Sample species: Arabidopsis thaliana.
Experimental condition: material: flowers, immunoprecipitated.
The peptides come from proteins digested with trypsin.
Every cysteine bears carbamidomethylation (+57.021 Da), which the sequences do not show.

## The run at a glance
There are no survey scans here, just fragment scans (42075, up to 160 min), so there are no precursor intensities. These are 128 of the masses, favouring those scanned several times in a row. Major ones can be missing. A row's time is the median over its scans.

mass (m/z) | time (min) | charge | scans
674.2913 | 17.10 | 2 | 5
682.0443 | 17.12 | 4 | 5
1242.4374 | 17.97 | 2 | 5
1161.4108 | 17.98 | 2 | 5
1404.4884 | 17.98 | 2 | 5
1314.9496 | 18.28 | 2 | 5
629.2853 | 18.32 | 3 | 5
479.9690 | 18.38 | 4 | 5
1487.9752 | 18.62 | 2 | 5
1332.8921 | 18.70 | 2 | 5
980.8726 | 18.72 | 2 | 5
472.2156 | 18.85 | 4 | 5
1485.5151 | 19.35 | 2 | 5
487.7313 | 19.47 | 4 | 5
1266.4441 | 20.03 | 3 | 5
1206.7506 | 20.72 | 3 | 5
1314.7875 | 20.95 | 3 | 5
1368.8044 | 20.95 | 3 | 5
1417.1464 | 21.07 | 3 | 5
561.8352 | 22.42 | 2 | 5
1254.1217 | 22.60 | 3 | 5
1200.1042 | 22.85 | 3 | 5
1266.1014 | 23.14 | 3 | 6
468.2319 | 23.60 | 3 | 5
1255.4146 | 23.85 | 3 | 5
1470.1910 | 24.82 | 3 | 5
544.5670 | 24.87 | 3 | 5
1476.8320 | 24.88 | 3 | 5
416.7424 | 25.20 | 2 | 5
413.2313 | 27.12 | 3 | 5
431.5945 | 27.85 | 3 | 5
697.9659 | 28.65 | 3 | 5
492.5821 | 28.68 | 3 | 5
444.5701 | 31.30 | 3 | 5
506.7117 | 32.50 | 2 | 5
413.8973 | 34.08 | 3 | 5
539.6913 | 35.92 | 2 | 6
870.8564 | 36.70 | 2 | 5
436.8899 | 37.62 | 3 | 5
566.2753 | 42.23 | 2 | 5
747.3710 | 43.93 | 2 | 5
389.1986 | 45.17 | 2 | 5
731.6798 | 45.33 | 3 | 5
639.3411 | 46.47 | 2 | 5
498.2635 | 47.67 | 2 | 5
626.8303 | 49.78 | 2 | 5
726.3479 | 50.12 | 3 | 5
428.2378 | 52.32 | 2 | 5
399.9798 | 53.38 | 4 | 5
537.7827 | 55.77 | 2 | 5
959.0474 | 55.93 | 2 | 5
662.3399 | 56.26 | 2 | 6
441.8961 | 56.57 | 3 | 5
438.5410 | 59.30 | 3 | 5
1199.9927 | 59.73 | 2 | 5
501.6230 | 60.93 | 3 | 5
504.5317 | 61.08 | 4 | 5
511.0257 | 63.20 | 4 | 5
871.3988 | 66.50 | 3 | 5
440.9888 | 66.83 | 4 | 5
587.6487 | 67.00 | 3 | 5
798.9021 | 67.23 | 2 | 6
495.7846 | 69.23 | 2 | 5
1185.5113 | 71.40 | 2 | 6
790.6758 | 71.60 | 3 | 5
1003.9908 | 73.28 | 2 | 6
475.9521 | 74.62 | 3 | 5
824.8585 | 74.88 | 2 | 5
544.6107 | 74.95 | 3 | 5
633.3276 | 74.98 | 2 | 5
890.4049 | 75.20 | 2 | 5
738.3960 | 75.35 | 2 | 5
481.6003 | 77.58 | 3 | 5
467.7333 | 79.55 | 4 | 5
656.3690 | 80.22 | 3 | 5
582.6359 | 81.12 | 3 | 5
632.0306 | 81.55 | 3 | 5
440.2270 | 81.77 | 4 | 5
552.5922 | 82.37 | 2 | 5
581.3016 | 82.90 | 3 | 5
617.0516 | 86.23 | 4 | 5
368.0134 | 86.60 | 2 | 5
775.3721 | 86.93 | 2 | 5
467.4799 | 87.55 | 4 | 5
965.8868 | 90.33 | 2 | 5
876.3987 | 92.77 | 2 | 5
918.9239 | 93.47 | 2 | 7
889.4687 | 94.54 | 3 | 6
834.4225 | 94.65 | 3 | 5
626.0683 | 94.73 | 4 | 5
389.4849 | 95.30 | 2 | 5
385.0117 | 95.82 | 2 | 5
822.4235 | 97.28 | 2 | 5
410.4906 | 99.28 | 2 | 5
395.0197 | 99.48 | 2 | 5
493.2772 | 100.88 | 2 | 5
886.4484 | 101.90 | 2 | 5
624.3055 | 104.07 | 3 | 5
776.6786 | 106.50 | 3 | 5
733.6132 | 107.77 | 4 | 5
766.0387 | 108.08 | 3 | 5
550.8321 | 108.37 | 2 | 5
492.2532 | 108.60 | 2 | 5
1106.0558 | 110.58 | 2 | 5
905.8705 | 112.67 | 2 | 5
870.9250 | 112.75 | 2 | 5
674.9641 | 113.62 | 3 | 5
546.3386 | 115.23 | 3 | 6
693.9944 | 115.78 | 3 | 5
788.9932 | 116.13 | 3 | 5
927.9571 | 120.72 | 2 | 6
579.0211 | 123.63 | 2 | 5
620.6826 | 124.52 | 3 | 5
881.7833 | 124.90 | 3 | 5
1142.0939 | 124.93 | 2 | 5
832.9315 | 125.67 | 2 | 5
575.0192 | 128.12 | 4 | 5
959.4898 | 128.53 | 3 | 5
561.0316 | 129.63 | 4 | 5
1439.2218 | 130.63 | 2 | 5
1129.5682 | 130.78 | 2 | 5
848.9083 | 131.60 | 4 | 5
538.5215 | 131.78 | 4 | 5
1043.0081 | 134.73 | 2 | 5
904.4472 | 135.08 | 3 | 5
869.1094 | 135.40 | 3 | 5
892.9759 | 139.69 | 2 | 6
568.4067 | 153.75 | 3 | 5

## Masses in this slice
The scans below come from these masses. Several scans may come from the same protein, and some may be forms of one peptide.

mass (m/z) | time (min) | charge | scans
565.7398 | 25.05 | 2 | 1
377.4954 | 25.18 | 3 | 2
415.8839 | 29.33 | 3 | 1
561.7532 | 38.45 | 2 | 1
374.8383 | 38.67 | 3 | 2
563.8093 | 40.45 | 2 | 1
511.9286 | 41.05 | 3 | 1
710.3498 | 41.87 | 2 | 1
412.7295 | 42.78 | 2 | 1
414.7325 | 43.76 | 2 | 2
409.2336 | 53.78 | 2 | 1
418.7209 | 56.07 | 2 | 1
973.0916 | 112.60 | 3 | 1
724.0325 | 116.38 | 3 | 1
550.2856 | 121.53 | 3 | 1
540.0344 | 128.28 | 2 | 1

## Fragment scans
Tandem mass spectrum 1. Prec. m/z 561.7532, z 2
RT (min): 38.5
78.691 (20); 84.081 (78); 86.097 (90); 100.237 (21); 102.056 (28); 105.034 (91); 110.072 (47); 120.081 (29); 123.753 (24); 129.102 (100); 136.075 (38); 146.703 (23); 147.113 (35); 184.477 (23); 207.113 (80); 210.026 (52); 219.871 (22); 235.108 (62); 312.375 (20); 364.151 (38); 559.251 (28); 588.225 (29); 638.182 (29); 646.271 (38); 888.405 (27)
Call: SFELSHCSR (prob. 95%)
Source protein: Probable methyltransferase PMT3 (At4g14360, Q93YV7)
What each peak is:
  86.097 immonium L/I
  207.113 a2
  235.108 b2
  110.072 immonium H
  364.151 b3
  646.271 y5
  120.081 immonium F
  102.056 immonium E
  559.251 y4
  888.405 y7

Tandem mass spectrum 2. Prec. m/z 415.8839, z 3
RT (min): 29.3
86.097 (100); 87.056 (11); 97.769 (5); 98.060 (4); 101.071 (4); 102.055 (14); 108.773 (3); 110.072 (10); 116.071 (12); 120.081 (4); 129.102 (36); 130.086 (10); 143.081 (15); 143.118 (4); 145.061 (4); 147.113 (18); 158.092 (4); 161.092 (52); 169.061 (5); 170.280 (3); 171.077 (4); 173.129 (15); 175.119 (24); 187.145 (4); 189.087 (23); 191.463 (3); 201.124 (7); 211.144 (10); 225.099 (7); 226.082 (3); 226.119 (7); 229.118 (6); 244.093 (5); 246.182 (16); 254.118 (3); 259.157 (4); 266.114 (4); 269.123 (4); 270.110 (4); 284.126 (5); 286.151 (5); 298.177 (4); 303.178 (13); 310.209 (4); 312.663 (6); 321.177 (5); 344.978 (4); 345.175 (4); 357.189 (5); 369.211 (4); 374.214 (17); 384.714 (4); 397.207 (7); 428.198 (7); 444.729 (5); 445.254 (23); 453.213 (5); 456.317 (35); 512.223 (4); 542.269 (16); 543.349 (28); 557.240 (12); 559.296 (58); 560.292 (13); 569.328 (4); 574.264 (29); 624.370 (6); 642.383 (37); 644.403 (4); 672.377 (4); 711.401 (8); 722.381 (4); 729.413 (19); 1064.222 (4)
Call: KAMNEINAAQR (prob. 99%)
Source protein: Hypersensitive-induced response protein 4 (HIR4, Q9FHM7)
What each peak is:
  86.097 immonium L/I
  559.296 y5
  574.264 b5
  175.119 y1
  445.254 y4
  374.214 y3
  542.269 y5-NH3
  102.055 immonium E
  303.178 y2
  557.240 b5-NH3
  87.056 immonium N
  428.198 b4-NH3
  286.151 y2-NH3
  357.189 y3-NH3
  158.092 y1-NH3
  101.071 immonium Q
  672.377 y6

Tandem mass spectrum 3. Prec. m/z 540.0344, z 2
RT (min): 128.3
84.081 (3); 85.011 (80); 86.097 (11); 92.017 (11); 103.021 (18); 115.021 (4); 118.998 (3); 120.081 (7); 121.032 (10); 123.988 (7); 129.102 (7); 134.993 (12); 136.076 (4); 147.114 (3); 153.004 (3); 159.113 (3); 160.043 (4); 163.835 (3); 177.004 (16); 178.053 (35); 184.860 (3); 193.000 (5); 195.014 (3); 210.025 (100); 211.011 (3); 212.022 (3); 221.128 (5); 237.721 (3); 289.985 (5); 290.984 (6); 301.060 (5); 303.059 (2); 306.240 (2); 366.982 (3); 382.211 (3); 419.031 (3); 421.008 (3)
Call: no confident match

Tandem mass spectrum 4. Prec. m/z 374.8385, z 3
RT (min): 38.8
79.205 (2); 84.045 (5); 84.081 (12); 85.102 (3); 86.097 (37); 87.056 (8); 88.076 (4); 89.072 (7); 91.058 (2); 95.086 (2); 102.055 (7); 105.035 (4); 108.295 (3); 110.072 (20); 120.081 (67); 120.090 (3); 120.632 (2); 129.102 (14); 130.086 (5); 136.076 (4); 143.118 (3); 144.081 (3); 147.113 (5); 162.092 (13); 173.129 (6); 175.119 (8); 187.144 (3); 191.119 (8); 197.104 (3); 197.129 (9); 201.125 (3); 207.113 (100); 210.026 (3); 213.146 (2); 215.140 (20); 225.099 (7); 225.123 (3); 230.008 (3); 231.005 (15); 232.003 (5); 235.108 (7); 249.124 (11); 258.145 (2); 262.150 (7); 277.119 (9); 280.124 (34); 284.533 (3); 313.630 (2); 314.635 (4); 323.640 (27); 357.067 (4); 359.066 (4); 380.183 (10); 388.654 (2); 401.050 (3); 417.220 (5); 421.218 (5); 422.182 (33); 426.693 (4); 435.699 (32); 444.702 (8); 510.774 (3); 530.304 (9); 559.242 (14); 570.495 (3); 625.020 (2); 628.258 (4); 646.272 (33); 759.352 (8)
The same neutral mass as scan 1, at another charge and at about the same time. Shared peaks include scan 1's b2, y4 and y5.
Call: SFELSHCSR (prob. 99%)
Source protein: Probable methyltransferase PMT3 (At4g14360, Q93YV7)
What each peak is:
  207.113 a2
  120.081 immonium F
  86.097 immonium L/I
  280.124 y4++
  422.182 y3
  646.272 y5
  435.699 y7-H2O++
  323.640 y5++
  110.072 immonium H
  559.242 y4
  249.124 internal FE-CO
  380.183 y6++
  277.119 internal FE
  175.119 y1
  759.352 y6
  444.702 y7++
  102.055 immonium E
  235.108 b2
  262.150 y2
  225.099 internal SH
  173.129 internal LS-CO
  84.045 immonium E-H2O
  314.635 y5-H2O++
  628.258 y5-H2O
  201.125 internal LS
  197.104 internal SH-CO

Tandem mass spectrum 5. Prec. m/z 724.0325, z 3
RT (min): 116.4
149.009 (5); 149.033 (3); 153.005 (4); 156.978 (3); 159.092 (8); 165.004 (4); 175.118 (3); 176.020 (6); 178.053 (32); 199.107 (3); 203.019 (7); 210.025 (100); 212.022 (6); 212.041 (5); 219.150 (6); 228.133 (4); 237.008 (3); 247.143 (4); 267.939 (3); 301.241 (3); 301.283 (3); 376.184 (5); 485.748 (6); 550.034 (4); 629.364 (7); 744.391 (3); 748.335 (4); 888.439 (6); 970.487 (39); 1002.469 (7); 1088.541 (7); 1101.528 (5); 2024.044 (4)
Call: EKDVWVMNVVPEDGPNTLK (prob. 90%)
Source protein: Probable methyltransferase PMT3 (At4g14360, Q93YV7) (or a close relative)
What each peak is:
  970.487 y9
  159.092 immonium W
  1002.469 b8
  629.364 y6
  888.439 b7
  485.748 y9++
  744.391 y7

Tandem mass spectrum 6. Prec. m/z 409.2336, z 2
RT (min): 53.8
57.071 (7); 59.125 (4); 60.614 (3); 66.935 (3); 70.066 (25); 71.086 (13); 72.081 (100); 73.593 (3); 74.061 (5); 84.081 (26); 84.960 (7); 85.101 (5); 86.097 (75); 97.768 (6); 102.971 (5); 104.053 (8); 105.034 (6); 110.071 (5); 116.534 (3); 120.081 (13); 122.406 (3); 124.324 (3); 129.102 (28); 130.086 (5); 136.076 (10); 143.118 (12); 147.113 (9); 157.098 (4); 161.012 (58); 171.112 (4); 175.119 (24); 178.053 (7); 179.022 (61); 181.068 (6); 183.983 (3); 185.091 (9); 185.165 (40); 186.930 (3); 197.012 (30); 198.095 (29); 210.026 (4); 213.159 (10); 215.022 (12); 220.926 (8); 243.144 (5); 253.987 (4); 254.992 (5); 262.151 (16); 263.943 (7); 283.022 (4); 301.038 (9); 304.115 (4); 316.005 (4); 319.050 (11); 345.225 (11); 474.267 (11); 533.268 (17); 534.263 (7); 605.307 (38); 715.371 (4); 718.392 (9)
Call: VLMEAVR (prob. 95%)
Source protein: Mechanosensitive ion channel protein 10 (MSL10, Q9LYG9)
What each peak is:
  72.081 immonium V
  86.097 immonium L/I
  185.165 a2
  605.307 y5
  175.119 y1
  474.267 y4
  345.225 y3
  213.159 b2
  718.392 y6
  104.053 immonium M

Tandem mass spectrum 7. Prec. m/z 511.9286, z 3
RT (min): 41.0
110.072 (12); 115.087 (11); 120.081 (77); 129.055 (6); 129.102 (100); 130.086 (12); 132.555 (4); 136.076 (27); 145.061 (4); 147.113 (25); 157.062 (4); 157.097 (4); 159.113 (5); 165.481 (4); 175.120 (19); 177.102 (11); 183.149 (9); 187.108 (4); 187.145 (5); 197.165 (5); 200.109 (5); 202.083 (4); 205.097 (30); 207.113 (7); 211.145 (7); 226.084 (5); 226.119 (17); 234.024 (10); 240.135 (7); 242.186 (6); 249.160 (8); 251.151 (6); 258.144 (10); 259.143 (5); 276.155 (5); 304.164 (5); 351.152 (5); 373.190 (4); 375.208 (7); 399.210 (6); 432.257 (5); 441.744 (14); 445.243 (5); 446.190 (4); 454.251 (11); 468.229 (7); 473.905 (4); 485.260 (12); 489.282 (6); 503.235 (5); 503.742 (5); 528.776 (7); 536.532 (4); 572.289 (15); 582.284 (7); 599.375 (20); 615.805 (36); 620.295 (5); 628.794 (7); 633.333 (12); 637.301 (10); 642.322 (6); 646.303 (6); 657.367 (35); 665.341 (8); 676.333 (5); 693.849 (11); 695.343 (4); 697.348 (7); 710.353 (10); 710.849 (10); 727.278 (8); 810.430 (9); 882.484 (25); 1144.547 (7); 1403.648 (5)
Call: FGVSSSSPQPQKER (prob. 99%)
Source protein: hypothetical protein (AT9943_LOCUS19267, A0A7G2FEX7)
What each peak is:
  120.081 immonium F
  615.805 b12++
  657.367 y5
  205.097 b2
  882.484 y7
  175.120 y1
  572.289 y10++
  441.744 y7++
  485.260 y8++
  177.102 a2
  693.849 y13++
  665.341 y12++
  528.776 y9++
  432.257 y3
  304.164 b3
  373.190 b4-H2O

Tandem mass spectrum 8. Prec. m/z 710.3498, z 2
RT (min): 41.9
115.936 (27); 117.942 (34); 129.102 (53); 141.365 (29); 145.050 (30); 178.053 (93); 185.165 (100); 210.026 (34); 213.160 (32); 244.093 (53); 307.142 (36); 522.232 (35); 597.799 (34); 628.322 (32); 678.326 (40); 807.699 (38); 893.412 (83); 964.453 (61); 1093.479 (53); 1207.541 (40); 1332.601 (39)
Call: LVNEANTGVSQCK (prob. 99%)
Source protein: hypothetical protein (At3g15350, A0A384L5J0)
What each peak is:
  185.165 a2
  893.412 y8
  964.453 y9
  1093.479 y10
  244.093 internal NE
  129.102 y1-H2O
  678.326 y6
  1207.541 y11
  307.142 y2
  522.232 y4
  213.160 b2

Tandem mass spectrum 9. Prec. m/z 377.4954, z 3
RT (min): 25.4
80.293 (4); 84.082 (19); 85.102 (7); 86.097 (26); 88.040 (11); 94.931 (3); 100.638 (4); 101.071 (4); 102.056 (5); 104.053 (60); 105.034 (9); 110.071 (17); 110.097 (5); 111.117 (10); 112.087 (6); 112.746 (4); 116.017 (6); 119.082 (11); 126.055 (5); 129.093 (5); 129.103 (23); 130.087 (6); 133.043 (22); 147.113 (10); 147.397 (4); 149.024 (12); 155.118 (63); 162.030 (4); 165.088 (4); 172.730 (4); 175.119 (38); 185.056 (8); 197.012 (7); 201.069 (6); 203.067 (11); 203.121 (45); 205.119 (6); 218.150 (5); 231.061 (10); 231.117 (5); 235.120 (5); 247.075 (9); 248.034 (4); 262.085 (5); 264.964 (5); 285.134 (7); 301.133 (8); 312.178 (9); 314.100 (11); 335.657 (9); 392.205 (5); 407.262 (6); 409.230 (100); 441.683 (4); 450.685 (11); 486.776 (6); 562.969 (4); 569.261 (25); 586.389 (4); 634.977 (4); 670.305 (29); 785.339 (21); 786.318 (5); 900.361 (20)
Call: VMDDTCPHR (prob. 99%)
Source protein: Protochlorophyllide-dependent translocon component 52, chloroplastic (PTC52, Q8W496)
What each peak is:
  409.230 y3
  104.053 immonium M
  203.121 a2
  175.119 y1
  670.305 y5
  569.261 y4
  133.043 immonium C(cam)
  785.339 y6
  900.361 y7
  110.071 immonium H
  203.067 internal DD-CO
  88.040 immonium D
  450.685 y7++
  231.061 internal DD
  312.178 y2
  247.075 internal MD
  335.657 y5++
  285.134 y4++
  205.119 y3++
  112.087 immonium R-NH3
  262.085 internal TC
  392.205 y3-NH3
  231.117 b2
  235.120 internal PH
  441.683 y7-H2O++

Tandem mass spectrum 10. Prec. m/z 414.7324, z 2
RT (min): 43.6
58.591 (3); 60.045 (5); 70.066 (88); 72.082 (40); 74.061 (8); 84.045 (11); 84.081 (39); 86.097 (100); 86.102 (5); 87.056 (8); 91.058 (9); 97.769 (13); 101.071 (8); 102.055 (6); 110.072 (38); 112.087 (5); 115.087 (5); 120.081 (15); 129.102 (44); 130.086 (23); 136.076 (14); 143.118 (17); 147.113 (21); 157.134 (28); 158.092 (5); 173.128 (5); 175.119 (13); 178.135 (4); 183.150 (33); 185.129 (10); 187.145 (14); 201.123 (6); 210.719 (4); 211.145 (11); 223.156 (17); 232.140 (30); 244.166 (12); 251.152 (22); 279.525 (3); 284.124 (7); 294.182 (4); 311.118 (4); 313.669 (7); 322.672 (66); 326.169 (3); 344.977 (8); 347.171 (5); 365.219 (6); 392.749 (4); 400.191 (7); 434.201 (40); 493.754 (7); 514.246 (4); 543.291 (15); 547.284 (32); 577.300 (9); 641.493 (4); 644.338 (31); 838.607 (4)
Call: LAPLSDGR (prob. 99%)
Source protein: Protochlorophyllide-dependent translocon component 52, chloroplastic (PTC52, Q8W496)
What each peak is:
  86.097 immonium L/I
  70.066 immonium P
  322.672 y6++
  434.201 y4
  183.150 internal PL-CO
  547.284 y5
  644.338 y6
  232.140 y2
  157.134 a2
  175.119 y1
  211.145 internal PL
  185.129 b2
  313.669 y6-H2O++
  201.123 internal LS
  173.128 internal LS-CO
  60.045 immonium S
  112.087 immonium R-NH3
  158.092 y1-NH3
  347.171 y3

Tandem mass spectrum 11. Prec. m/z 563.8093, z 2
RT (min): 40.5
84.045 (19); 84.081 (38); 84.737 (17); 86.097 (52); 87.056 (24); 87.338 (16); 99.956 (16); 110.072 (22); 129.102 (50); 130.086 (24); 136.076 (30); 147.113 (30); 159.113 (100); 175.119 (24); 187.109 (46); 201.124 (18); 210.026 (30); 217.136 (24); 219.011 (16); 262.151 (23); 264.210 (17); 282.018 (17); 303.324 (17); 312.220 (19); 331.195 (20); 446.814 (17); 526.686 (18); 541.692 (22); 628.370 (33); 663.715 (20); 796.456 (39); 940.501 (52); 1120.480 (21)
Call: SVGSPAPVTPSK (prob. 90%)
Source protein: Mechanosensitive ion channel protein 10 (MSL10, Q9LYG9)
What each peak is:
  159.113 a2
  940.501 y10
  129.102 y1-H2O
  187.109 b2
  796.456 y8
  84.081 immonium K-NH3
  628.370 y6
  147.113 y1
  130.086 y1-NH3
  331.195 y3

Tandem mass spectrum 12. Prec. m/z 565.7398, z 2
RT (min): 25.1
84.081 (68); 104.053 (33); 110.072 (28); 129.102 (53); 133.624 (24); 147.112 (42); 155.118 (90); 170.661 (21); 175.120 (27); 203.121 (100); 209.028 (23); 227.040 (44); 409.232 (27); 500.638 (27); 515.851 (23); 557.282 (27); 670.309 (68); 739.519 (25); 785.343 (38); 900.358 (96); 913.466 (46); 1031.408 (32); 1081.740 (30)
Same neutral mass as scan 9, at another charge and at about the same time. The peaks in common include that scan's y1, y3, y5, y6 and y7.
Call: VMDDTCPHR (prob. 99%)
Source protein: Protochlorophyllide-dependent translocon component 52, chloroplastic (PTC52, Q8W496)
What each peak is:
  203.121 a2
  900.358 y7
  670.309 y5
  785.343 y6
  104.053 immonium M
  1031.408 y8
  110.072 immonium H
  409.232 y3
  175.120 y1

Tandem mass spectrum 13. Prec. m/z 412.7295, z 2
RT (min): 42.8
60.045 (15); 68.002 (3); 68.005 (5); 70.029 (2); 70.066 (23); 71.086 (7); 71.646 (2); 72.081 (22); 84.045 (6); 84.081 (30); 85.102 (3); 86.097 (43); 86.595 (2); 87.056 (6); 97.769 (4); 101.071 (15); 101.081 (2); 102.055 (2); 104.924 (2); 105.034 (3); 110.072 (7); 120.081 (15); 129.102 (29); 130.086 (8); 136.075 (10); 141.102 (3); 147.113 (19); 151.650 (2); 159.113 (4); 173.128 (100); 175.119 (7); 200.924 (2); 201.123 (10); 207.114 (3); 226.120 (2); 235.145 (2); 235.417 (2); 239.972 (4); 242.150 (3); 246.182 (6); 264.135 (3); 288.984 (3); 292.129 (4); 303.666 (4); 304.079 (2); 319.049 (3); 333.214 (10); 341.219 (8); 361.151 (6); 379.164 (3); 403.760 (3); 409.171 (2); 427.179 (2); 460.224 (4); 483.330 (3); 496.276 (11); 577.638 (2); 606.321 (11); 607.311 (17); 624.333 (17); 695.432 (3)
Call: SLQYSVK (prob. 85%); anything else (prob. 15%)
Source protein: Sulfate transporter 3.1 (SULTR3;1, Q9SV13)
What each peak is:
  173.128 a2
  86.097 immonium L/I
  84.081 immonium K-NH3
  129.102 y1-H2O
  72.081 immonium V
  147.113 y1
  607.311 y5-NH3
  624.333 y5
  60.045 a1
  101.071 immonium Q
  606.321 y5-H2O
  496.276 y4
  333.214 y3
  201.123 b2
  136.075 immonium Y
  130.086 y1-NH3
  84.045 immonium Q-NH3
  361.151 internal QYS-H2O
  246.182 y2
  292.129 internal QY
  303.666 y5-H2O++
  379.164 internal QYS
  242.150 internal LQ
  264.135 internal QY-CO

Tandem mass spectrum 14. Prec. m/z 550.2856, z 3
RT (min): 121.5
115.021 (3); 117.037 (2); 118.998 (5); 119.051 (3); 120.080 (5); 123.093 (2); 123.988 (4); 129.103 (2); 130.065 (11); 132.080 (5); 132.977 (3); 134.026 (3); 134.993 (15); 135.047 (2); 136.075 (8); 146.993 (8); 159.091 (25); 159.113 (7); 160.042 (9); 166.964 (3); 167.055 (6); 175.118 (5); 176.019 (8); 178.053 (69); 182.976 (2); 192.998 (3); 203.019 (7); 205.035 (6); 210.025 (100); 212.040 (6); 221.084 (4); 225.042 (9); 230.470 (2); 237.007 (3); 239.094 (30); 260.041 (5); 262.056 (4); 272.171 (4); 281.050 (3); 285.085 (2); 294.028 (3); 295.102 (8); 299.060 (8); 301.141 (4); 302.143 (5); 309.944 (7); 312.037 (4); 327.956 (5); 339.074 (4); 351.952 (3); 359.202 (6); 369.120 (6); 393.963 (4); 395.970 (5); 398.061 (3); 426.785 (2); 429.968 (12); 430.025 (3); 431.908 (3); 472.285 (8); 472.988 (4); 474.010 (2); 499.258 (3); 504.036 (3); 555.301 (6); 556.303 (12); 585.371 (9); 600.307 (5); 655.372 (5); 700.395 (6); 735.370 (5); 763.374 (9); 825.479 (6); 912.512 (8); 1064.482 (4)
Call: QRVDTYWDLLSPR (prob. 99%)
Source protein: Probable methyltransferase PMT3 (At4g14360, Q93YV7)
What each peak is:
  159.091 immonium W
  763.374 b6
  585.371 y5
  472.285 y4
  136.075 immonium Y
  700.395 y6
  359.202 y3
  175.118 y1
  735.370 a6
  600.307 b5
  272.171 y2
  1064.482 b8
  499.258 b4

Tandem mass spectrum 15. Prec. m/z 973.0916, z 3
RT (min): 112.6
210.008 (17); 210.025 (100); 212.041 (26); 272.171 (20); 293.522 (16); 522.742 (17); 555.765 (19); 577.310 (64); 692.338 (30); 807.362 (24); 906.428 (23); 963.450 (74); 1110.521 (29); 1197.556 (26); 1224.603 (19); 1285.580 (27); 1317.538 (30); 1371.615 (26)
Call: LGLGGDDDDTKQDDTSSSFGVDDGFTPR (prob. 90%)
Source protein: Probable methyltransferase PMT3 (At4g14360, Q93YV7)
What each peak is:
  963.450 y9
  577.310 y5
  692.338 y6
  1317.538 y25++
  1110.521 y10
  1197.556 y11
  1371.615 y13
  807.362 y7
  906.428 y8
  272.171 y2
  555.765 y10++

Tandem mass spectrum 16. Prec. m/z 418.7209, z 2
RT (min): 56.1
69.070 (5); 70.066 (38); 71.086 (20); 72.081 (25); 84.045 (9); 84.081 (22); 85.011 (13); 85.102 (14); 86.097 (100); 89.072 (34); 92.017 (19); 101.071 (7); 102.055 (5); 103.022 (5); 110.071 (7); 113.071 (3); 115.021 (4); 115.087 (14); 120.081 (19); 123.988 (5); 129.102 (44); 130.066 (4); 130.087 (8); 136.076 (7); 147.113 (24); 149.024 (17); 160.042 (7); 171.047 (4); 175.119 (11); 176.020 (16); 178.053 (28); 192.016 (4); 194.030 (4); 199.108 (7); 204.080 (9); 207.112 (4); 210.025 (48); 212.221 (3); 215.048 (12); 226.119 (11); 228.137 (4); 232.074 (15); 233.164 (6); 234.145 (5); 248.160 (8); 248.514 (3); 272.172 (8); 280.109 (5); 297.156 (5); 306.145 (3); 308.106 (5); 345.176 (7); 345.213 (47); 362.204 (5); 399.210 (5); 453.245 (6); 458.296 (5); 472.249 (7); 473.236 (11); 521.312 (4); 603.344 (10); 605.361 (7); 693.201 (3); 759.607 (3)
Call: ACFIPTK (prob. 98%)
Source protein: Protochlorophyllide-dependent translocon component 52, chloroplastic (PTC52, Q8W496)
What each peak is:
  86.097 immonium L/I
  345.213 y3
  129.102 y1-H2O
  70.066 immonium P
  147.113 y1
  84.081 immonium K-NH3
  120.081 immonium F
  232.074 b2
  204.080 a2
  248.160 y2
  130.087 y1-NH3
  605.361 y5
  458.296 y4

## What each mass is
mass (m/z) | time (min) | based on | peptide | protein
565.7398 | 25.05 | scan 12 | VMDDTCPHR | PTC52
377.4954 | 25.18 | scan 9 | VMDDTCPHR | PTC52
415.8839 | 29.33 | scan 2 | KAMNEINAAQR | HIR4
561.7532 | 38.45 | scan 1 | SFELSHCSR | At4g14360
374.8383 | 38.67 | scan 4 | SFELSHCSR | At4g14360
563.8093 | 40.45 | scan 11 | SVGSPAPVTPSK | MSL10
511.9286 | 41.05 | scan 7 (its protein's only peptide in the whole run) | FGVSSSSPQPQKER | hypothetical protein (A0A7G2FEX7) (rests on one peptide)
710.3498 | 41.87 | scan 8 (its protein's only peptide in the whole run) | LVNEANTGVSQCK | hypothetical protein (A0A384L5J0) (rests on one peptide)
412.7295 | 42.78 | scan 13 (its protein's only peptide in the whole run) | SLQYSVK | SULTR3;1 (rests on one peptide)
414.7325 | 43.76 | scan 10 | LAPLSDGR | PTC52
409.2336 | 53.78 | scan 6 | VLMEAVR | MSL10
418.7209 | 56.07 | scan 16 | ACFIPTK | PTC52
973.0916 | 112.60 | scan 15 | LGLGGDDDDTKQDDTSSSFGVDDGFTPR | At4g14360
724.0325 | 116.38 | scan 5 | EKDVWVMNVVPEDGPNTLK | At4g14360 (or a close relative)
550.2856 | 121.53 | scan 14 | QRVDTYWDLLSPR | At4g14360
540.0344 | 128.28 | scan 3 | unknown | -

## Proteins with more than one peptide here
- Scans 1, 4, 5, 14 and 15: 4 peptides of Probable methyltransferase PMT3 (At4g14360, Q93YV7). These scans cover residues 47-74, 271-279, 434-446 and 471-489 of its 608 residues. 1 of the peptides could also come from a close relative.
- Scans 6 and 11: 2 peptides of Mechanosensitive ion channel protein 10 (MSL10, Q9LYG9). These scans cover residues 128-139 and 392-398 of its 734 residues.
- Scans 9, 10, 12 and 16: 3 peptides of Protochlorophyllide-dependent translocon component 52, chloroplastic (PTC52, Q8W496). These scans cover residues 122-138 and 426-432 of its 559 residues.